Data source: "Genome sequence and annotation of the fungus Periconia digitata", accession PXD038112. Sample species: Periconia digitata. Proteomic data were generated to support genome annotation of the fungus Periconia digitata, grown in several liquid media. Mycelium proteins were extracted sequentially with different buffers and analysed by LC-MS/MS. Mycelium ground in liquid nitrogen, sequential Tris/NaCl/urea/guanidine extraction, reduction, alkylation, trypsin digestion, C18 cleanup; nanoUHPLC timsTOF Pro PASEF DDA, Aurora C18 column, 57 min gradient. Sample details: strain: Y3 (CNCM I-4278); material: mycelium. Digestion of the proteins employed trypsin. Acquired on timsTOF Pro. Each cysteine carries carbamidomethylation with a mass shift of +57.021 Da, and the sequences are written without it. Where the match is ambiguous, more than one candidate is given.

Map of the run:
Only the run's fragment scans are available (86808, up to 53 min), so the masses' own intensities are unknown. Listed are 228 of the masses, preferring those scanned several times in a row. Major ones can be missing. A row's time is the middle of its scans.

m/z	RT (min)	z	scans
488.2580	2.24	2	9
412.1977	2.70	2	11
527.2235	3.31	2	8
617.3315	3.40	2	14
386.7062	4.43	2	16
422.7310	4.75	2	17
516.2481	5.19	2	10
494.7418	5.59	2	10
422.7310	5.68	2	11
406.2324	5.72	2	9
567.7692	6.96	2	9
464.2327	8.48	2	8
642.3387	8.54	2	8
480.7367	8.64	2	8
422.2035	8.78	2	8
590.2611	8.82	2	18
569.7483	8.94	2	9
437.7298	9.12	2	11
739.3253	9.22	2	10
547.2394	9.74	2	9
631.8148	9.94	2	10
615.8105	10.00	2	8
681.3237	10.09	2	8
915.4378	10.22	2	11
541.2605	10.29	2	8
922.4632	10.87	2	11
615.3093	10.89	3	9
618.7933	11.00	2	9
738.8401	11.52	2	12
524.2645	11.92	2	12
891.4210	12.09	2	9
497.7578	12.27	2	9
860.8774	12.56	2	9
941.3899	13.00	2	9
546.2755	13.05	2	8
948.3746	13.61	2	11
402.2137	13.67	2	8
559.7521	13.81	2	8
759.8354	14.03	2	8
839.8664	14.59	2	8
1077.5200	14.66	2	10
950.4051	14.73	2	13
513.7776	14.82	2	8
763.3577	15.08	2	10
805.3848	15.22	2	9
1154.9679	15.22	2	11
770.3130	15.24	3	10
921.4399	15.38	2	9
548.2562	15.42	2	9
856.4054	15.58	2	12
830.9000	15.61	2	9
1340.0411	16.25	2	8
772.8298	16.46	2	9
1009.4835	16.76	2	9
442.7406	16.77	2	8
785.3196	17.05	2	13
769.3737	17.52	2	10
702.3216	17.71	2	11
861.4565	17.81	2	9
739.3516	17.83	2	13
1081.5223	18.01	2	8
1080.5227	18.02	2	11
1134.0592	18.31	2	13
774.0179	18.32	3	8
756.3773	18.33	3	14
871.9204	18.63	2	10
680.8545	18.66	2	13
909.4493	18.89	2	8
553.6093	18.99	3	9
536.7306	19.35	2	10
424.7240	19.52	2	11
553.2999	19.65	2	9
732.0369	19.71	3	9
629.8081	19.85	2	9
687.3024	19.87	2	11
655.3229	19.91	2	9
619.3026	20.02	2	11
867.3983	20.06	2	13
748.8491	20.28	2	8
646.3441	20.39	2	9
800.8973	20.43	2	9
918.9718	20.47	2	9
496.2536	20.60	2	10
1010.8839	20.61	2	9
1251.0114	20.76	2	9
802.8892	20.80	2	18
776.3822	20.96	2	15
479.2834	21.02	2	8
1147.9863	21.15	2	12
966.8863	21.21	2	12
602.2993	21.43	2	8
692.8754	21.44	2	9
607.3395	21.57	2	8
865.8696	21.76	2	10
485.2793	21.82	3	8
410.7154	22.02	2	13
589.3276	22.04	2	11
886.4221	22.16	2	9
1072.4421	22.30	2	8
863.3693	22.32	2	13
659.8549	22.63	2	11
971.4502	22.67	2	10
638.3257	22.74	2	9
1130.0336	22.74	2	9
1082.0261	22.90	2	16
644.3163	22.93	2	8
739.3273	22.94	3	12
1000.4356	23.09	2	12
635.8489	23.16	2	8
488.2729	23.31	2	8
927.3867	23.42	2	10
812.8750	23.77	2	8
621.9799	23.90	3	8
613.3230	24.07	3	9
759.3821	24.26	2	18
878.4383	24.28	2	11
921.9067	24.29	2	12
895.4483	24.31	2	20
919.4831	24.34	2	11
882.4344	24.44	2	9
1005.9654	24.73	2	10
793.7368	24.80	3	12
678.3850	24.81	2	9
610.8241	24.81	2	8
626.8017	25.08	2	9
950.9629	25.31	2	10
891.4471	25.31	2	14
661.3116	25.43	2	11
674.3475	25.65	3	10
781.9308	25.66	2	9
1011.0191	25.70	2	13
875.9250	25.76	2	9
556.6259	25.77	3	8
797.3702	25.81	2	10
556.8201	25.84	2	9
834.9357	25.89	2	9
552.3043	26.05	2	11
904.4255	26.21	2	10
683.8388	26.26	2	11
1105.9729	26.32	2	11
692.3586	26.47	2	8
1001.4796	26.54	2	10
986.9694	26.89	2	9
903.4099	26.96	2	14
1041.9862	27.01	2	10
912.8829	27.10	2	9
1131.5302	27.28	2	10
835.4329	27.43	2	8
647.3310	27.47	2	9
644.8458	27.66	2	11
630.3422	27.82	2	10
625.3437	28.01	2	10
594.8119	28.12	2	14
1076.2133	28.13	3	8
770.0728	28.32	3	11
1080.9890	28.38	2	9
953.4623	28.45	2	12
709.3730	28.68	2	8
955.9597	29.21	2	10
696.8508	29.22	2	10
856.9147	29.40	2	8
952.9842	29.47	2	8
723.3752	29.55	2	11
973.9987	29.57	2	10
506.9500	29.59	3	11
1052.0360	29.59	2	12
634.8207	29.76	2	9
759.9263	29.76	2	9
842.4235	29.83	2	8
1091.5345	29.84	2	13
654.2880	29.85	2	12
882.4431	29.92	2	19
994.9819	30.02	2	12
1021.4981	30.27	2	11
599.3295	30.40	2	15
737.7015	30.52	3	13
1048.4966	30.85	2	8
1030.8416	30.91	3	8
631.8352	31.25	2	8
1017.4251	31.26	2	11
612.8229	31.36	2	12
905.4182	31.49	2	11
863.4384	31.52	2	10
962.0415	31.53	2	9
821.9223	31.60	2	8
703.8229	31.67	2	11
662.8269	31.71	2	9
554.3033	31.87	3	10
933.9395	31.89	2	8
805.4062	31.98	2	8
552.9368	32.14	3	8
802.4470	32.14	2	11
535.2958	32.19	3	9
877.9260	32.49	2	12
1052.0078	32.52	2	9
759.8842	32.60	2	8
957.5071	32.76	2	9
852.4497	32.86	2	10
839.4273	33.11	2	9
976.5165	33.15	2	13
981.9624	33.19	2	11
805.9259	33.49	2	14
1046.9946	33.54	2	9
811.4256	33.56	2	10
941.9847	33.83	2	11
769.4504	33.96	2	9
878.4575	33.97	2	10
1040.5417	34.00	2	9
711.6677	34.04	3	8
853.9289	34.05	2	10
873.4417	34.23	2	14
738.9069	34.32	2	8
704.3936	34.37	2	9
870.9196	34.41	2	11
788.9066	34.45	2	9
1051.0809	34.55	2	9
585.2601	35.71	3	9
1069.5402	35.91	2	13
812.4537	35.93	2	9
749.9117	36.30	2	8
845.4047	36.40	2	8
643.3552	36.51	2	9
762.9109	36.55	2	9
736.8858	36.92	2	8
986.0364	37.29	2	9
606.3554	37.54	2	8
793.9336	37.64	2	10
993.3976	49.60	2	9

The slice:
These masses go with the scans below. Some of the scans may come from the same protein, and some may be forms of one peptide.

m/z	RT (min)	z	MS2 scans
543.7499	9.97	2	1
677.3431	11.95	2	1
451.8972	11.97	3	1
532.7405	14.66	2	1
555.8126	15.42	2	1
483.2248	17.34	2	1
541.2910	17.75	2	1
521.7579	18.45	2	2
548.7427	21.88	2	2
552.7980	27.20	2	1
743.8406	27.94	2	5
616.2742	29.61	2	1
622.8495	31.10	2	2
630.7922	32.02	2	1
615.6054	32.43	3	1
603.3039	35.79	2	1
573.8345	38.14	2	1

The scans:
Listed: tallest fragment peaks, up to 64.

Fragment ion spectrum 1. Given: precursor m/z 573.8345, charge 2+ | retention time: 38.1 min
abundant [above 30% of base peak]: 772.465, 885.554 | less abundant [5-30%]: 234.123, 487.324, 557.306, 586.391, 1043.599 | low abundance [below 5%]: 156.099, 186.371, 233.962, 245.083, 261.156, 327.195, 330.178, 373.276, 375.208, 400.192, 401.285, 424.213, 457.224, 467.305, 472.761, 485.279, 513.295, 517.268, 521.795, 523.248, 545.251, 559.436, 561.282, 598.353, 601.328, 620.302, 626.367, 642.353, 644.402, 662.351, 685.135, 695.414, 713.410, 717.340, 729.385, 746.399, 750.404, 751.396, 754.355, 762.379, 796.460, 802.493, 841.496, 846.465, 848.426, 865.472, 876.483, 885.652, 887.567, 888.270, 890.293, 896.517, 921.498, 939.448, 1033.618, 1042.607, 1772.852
Call: NFIWVNLIK [0.99]
Annotated peaks: 234.123 = a2+, 373.276 = y3+, 375.208 = b3+, 487.324 = y4+, 561.282 = b4+, 586.391 = y5+, 772.465 = y6+, 885.554 = y7+

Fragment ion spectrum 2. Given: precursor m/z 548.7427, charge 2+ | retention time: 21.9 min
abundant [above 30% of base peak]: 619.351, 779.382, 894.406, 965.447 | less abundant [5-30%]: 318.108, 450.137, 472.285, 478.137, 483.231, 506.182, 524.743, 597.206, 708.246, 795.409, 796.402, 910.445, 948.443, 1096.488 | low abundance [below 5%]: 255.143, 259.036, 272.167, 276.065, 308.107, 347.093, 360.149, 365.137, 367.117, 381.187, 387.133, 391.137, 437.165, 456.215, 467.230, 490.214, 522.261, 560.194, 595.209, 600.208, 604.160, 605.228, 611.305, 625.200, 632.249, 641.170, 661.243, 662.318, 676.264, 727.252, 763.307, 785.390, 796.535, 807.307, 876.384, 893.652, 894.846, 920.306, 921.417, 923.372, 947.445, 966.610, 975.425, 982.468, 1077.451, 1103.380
Call: MADCFTVPR [0.99]
Annotated peaks: 255.143 = y2-NH3+, 272.167 = y2+, 276.065 = int(DC), 318.108 = b3+, 381.187 = y6-H2O++, 472.285 = y4+, 478.137 = b4+, 483.231 = y8++, 619.351 = y5+, 625.200 = b5+, 708.246 = b6-H2O+, 779.382 = y6+, 807.307 = b7-H2O+, 876.384 = y7-H2O+, 894.406 = y7+, 947.445 = y8-H2O+, 965.447 = y8+, 1096.488 = p+

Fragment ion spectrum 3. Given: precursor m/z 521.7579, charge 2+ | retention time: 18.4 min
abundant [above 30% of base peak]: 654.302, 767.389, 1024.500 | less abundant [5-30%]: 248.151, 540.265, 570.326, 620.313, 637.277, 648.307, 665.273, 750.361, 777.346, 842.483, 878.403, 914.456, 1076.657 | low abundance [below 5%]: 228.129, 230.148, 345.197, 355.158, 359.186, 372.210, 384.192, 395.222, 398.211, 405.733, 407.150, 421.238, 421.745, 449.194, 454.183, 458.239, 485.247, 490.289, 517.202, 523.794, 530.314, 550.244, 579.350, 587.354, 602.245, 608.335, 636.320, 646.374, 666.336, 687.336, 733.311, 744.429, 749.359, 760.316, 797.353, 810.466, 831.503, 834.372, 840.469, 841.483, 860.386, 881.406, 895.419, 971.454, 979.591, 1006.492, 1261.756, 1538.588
Call: QFLNYETK [0.99]
Annotated peaks: 230.148 = y2-H2O+, 359.186 = y3-H2O+, 384.192 = y6++, 485.247 = b4-H2O+, 540.265 = y4+, 637.277 = y5-NH3+, 648.307 = b5-H2O+, 654.302 = y5+, 750.361 = y6-NH3+, 767.389 = y6+, 777.346 = b6-H2O+, 878.403 = b7-H2O+, 914.456 = y7+

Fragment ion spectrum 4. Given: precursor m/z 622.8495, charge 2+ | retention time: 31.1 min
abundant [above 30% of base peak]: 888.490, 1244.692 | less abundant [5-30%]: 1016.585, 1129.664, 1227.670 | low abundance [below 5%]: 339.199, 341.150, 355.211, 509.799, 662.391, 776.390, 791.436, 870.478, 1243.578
Call: DLKPENLLFR [0.99]
Annotated peaks: 339.199 = b3-H2O+, 662.391 = y5+, 791.436 = y6+, 870.478 = y7-H2O+, 888.490 = y7+, 1016.585 = y8+, 1129.664 = y9+, 1244.692 = p+

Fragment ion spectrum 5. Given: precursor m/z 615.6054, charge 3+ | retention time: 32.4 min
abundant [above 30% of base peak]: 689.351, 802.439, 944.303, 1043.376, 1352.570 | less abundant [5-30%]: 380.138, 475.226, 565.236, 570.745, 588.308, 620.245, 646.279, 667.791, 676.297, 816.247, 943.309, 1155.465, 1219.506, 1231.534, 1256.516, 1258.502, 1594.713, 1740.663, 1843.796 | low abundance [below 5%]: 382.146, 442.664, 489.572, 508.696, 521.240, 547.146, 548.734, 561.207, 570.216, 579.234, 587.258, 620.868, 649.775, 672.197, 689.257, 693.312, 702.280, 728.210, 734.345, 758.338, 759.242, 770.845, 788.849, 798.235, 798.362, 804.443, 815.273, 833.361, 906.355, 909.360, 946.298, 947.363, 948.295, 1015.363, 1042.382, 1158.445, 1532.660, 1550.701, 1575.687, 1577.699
Call: GNGHGQTDEM[+15.9949]IKEQER [0.45]; or GNGH[+15.9949]GQTDEMIKEQER [0.15]
These differ only in where the modification sits.
Annotated peaks, assuming the first: 570.216 = b11-NH3++, 689.351 = y5+, 802.439 = y6+, 1043.376 = b10+

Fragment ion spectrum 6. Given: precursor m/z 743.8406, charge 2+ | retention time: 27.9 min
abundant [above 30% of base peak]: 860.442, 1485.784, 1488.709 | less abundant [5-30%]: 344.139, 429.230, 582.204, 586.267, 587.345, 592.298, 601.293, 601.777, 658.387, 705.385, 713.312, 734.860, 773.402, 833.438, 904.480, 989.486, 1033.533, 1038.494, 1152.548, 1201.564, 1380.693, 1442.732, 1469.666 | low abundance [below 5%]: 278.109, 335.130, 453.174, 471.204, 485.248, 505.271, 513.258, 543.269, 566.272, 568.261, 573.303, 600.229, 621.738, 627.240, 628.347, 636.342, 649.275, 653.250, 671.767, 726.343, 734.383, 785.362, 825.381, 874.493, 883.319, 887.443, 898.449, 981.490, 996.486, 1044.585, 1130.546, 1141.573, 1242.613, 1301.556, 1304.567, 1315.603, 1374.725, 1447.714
Call: GNYYESDAADLIR [0.99]
Annotated peaks: 335.130 = b3+, 568.261 = y10-NH3++, 587.345 = y5+, 627.240 = b5+, 658.387 = y6+, 773.402 = y7+, 860.442 = y8+, 883.319 = b8-NH3+, 989.486 = y9+, 1152.548 = y10+, 1315.603 = y11+

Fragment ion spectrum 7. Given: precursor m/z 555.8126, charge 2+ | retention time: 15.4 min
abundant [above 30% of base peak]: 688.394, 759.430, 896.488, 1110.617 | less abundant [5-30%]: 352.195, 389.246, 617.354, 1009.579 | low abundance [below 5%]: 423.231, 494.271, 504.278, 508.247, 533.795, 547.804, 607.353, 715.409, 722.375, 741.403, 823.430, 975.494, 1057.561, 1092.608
Call: TLHAAIDTIR [0.99]
Annotated peaks: 352.195 = b3+, 389.246 = y3+, 423.231 = b4+, 494.271 = b5+, 504.278 = y4+, 607.353 = b6+, 617.354 = y5+, 688.394 = y6+, 722.375 = b7+, 759.430 = y7+, 823.430 = b8+, 896.488 = y8+, 1009.579 = y9+, 1110.617 = p+

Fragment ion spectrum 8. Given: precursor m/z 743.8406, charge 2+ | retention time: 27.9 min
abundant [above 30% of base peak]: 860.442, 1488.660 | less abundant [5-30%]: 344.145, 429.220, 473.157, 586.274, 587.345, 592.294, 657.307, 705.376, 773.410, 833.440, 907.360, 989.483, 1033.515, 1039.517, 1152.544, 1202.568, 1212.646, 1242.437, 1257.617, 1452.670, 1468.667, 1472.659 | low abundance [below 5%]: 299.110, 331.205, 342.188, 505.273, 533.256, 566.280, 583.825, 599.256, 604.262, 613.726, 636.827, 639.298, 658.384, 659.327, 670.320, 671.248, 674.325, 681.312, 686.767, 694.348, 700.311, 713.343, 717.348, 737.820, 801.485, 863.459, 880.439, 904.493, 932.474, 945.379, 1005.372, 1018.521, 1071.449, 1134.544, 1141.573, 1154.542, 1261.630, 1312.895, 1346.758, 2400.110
The same precursor as scan 6 and at about the same time. The peaks in common include scan 6's y5+, y6+, y7+, y8+, y9+ and y10+.
Call: GNYYESDAADLIR [0.99]
Annotated peaks: 587.345 = y5+, 658.384 = y6+, 773.410 = y7+, 860.442 = y8+, 989.483 = y9+, 1134.544 = y10-H2O+, 1152.544 = y10+

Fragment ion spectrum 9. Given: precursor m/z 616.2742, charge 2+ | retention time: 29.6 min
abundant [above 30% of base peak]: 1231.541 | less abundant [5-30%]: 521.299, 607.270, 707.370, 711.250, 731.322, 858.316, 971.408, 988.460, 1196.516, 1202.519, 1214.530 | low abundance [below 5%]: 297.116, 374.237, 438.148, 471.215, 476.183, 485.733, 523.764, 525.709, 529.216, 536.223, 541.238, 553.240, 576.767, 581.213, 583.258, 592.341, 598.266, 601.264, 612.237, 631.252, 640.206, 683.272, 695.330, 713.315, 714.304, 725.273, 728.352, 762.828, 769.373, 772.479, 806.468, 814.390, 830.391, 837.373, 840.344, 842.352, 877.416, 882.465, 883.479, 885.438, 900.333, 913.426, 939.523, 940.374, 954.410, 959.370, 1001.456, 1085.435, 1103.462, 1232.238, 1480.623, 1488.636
Call: unidentified

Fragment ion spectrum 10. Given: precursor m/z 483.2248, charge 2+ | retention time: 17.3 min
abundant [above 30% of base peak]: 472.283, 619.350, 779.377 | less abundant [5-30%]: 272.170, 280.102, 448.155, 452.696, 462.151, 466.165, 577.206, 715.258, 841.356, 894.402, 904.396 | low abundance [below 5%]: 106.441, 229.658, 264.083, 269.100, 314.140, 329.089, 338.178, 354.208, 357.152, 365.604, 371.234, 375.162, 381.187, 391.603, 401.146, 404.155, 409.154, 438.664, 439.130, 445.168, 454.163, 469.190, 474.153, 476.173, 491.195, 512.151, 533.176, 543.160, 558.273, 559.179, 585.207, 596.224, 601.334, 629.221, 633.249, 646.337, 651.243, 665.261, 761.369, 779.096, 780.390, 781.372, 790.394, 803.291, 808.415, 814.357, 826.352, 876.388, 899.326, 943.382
Against scan 2, the neutral mass is about 131.04 Da lighter. Recurring here: that scan's y2+, y4+, y5+, y6+ and y7+.
Call: ADCFTVPR [0.99]
Annotated peaks: 272.170 = y2+, 329.089 = b3-H2O+, 354.208 = y3-NH3+, 371.234 = y3+, 381.187 = y6-H2O++, 472.283 = y4+, 577.206 = b5-H2O+, 601.334 = y5-H2O+, 619.350 = y5+, 761.369 = y6-H2O+, 779.377 = y6+, 876.388 = y7-H2O+, 894.402 = y7+

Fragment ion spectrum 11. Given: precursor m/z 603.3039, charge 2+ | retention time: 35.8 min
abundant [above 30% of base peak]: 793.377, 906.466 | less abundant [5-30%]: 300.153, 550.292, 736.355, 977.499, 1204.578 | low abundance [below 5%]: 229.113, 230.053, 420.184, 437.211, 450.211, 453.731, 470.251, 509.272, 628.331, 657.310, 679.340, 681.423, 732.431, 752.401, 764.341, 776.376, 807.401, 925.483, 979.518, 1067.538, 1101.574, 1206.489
Call: DLALGGELFDR [0.99]
Annotated peaks: 229.113 = b2+, 300.153 = b3+, 420.184 = y3-NH3+, 437.211 = y3+, 453.731 = y8++, 470.251 = b5+, 509.272 = b6-H2O+, 550.292 = y4+, 679.340 = y5+, 736.355 = y6+, 793.377 = y7+, 906.466 = y8+, 977.499 = y9+

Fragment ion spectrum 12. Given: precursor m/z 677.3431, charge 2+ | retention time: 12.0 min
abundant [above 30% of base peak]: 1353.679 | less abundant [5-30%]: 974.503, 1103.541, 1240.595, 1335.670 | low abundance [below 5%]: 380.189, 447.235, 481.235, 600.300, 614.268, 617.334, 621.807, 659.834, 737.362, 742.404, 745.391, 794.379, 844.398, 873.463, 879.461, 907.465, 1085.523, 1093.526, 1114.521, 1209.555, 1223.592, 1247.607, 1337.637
Call: IHETQQGLWNK [0.99]
Annotated peaks: 380.189 = b3+, 447.235 = y3+, 481.235 = b4+, 600.300 = y5-NH3+, 617.334 = y5+, 737.362 = b6+, 745.391 = y6+, 794.379 = b7+, 873.463 = y7+, 879.461 = a8+, 907.465 = b8+, 974.503 = y8+, 1085.523 = y9-H2O+, 1093.526 = b9+, 1103.541 = y9+, 1223.592 = y10-NH3+, 1240.595 = y10+, 1353.679 = p+

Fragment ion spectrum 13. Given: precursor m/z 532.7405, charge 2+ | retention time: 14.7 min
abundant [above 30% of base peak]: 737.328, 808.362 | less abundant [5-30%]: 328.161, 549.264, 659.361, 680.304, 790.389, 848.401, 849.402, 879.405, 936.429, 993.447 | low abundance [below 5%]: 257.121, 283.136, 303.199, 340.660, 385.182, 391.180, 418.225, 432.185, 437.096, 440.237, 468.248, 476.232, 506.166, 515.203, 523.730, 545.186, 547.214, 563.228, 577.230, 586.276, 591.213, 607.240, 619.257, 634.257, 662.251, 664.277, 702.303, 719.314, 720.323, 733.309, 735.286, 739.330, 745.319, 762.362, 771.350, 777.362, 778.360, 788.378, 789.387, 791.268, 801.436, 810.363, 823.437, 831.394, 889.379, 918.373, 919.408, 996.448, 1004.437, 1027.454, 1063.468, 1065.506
Call: AGGAAGMMDGVK [0.99]
Annotated peaks: 257.121 = b4+, 303.199 = y3+, 328.161 = b5+, 340.660 = y6++, 385.182 = b6+, 418.225 = y4+, 523.730 = p-H2O++, 549.264 = y5+, 680.304 = y6+, 719.314 = y7-H2O+, 737.328 = y7+, 808.362 = y8+, 879.405 = y9+, 918.373 = b11+, 919.408 = y10-NH3+, 936.429 = y10+, 993.447 = y11+

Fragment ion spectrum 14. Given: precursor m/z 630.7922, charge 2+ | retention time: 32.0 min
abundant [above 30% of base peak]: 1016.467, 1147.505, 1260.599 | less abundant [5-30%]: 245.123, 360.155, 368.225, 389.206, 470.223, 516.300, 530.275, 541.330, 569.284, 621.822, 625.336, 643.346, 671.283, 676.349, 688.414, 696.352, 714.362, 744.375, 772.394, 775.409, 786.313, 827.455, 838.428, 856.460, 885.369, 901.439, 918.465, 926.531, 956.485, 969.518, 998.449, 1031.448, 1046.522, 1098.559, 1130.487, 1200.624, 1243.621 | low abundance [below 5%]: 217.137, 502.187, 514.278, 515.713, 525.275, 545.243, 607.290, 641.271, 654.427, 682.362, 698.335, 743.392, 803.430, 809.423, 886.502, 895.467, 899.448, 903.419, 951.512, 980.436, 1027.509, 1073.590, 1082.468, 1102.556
Call: IMDEEQFHVL [0.99]
Annotated peaks: 217.137 = a2+, 360.155 = b3+, 368.225 = y3+, 515.713 = b8++, 643.346 = y5+, 772.394 = y6+, 901.439 = y7+, 998.449 = y8-H2O+, 1016.467 = y8+, 1130.487 = y9-NH3+, 1147.505 = y9+

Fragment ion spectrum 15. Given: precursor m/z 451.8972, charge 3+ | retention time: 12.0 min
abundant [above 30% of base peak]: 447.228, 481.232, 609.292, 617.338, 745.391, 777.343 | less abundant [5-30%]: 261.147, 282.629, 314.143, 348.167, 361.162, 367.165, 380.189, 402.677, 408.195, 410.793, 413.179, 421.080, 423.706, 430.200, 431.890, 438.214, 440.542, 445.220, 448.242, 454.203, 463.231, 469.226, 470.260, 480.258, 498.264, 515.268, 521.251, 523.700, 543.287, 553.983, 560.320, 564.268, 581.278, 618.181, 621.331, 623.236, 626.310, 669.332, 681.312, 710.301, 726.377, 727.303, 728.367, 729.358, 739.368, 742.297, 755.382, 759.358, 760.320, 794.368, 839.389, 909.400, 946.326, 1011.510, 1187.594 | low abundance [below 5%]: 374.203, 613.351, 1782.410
Same neutral mass as scan 12, in a different charge state and at about the same time. The peaks in common include scan 12's b3+, b4+, b7+, y3+, y5+ and y6+.
Call: IHETQQGLWNK [0.99]
Annotated peaks: 314.143 = int(QQG), 380.189 = b3+, 430.200 = y3-NH3+, 445.220 = b8-H2O++, 447.228 = y3+, 463.231 = b4-H2O+, 481.232 = b4+, 543.287 = y4-NH3+, 560.320 = y4+, 609.292 = b5+, 617.338 = y5+, 728.367 = y6-NH3+, 745.391 = y6+, 777.343 = b7-NH3+, 794.368 = b7+

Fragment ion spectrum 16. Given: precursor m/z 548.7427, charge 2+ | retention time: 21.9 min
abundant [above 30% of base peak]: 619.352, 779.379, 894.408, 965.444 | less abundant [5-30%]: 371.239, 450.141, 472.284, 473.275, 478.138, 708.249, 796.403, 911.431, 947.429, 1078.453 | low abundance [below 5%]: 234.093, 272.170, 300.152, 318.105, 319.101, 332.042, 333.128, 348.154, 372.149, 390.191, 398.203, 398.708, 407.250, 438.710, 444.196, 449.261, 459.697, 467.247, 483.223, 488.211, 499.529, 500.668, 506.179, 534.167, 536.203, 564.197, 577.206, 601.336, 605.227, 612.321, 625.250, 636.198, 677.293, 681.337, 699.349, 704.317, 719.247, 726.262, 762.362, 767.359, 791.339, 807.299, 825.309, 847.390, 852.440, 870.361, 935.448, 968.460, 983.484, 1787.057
The same precursor as scan 2 and at about the same time. Recurring here: scan 2's b4+, y2+, y4+, y5+, y6+, y7+, y8+ and y8++.
Call: MADCFTVPR [0.99]
Annotated peaks: 272.170 = y2+, 318.105 = b3+, 371.239 = y3+, 390.191 = y6++, 450.141 = a4+, 472.284 = y4+, 478.138 = b4+, 483.223 = y8++, 601.336 = y5-H2O+, 619.352 = y5+, 708.249 = b6-H2O+, 726.262 = b6+, 762.362 = y6-NH3+, 779.379 = y6+, 807.299 = b7-H2O+, 825.309 = b7+, 894.408 = y7+, 947.429 = y8-H2O+, 965.444 = y8+

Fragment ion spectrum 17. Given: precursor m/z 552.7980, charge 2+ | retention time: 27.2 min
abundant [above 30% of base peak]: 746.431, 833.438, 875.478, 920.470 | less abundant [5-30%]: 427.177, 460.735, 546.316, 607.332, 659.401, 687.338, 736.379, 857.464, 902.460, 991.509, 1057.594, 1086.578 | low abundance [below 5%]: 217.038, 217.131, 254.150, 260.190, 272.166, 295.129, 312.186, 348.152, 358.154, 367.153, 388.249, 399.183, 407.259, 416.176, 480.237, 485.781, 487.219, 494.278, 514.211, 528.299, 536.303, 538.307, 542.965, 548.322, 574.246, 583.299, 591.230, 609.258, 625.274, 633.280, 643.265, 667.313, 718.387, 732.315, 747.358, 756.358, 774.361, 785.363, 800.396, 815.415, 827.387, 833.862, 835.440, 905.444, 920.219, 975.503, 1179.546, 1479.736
Call: DLESIGTQLK selected as M+1 [0.99]
Annotated peaks: 260.190 = y2+, 358.154 = b3+, 388.249 = y3+, 427.177 = b4-H2O+, 485.781 = y9-H2O++, 528.299 = y5-H2O+, 546.316 = y5+, 659.401 = y6+, 746.431 = y7+, 857.464 = y8-H2O+, 875.478 = y8+

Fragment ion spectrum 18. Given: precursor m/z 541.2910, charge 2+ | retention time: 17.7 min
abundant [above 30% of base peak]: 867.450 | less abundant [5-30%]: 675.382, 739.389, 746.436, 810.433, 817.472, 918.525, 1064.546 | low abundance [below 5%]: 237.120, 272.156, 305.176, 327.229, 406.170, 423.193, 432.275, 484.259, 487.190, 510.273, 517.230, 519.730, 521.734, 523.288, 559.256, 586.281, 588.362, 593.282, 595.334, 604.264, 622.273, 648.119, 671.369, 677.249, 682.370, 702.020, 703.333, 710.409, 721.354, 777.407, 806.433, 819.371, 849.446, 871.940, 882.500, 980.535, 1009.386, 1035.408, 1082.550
Call: TLGAGSYSVVK [0.99]
Annotated peaks: 272.156 = b3+, 432.275 = y4+, 595.334 = y5+, 682.370 = y6+, 739.389 = y7+, 810.433 = y8+, 849.446 = y9-H2O+, 867.450 = y9+, 980.535 = y10+

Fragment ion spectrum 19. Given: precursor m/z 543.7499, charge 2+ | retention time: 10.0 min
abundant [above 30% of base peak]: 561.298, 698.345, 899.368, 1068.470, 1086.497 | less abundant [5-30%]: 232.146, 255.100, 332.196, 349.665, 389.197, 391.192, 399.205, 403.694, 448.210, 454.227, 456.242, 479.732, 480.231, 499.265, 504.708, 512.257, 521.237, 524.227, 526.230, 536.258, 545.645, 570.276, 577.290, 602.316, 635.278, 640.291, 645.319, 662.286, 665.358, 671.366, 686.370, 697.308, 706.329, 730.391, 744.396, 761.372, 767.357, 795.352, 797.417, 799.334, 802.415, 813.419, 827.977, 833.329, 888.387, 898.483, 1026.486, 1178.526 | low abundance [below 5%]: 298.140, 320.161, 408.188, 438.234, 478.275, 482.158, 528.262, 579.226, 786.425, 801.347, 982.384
Call: ECVHIDTGR [0.95]
Annotated peaks: 448.210 = y4+, 561.298 = y5+, 698.345 = y6+, 797.417 = y7+, 1086.497 = p+

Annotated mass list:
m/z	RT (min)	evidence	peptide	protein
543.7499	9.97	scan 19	ECVHIDTGR	Protein kinase domain-containing protein (A0A9W4XNX8)
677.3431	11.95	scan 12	IHETQQGLWNK	Protein kinase domain-containing protein (A0A9W4XNX8)
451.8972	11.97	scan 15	IHETQQGLWNK	Protein kinase domain-containing protein (A0A9W4XNX8)
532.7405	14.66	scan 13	AGGAAGMMDGVK	Protein kinase domain-containing protein (A0A9W4XNX8)
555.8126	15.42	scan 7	TLHAAIDTIR	Protein kinase domain-containing protein (A0A9W4XNX8)
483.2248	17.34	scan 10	ADCFTVPR	Major facilitator superfamily (MFS) profile domain-containing protein (A0A9W4U451)
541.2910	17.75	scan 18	TLGAGSYSVVK	Protein kinase domain-containing protein (A0A9W4XNX8)
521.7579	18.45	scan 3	QFLNYETK	Major facilitator superfamily (MFS) profile domain-containing protein (A0A9W4U451)
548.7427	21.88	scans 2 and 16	MADCFTVPR	Major facilitator superfamily (MFS) profile domain-containing protein (A0A9W4U451)
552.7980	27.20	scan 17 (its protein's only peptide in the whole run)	DLESIGTQLK selected as M+1	Uncharacterized protein (A0A9W4XS25) (rests on one peptide)
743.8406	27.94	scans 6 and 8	GNYYESDAADLIR	Protein kinase domain-containing protein (A0A9W4XNX8)
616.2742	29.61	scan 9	not assigned	-
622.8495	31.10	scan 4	DLKPENLLFR	Protein kinase domain-containing protein (A0A9W4XNX8)
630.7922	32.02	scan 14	IMDEEQFHVL	Protein kinase domain-containing protein (A0A9W4XNX8)
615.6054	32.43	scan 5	GNGHGQTDEM[+15.9949]IKEQER (only a guess)	Protein kinase domain-containing protein (A0A9W4XNX8), if the peptide is right
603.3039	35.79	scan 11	DLALGGELFDR	Protein kinase domain-containing protein (A0A9W4XNX8)
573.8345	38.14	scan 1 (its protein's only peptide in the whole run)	NFIWVNLIK	Uncharacterized protein (A0A9W4XS25) (rests on one peptide)

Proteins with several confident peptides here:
- Scans 1 and 17: 2 peptides of Uncharacterized protein (PDIGIT_LOCUS11685, A0A9W4XS25). These scans cover residues 124-133 and 270-278 of its 480 residues.
- Scans 2, 3, 10 and 16: 3 peptides of Major facilitator superfamily (MFS) profile domain-containing protein (PDIGIT_LOCUS361, A0A9W4U451). These scans cover residues 560-568 and 787-794 of its 829 residues.
- Scans 4, 6, 7, 8, 11, 12, 13, 14, 15, 18 and 19: 9 peptides of Protein kinase domain-containing protein (PDIGIT_LOCUS12050, A0A9W4XNX8). These scans cover residues 28-47, 101-111, 116-128, 146-155, 173-182, 311-320, 327-338 and 384-394 of its 395 residues. Scan 5 may belong here too.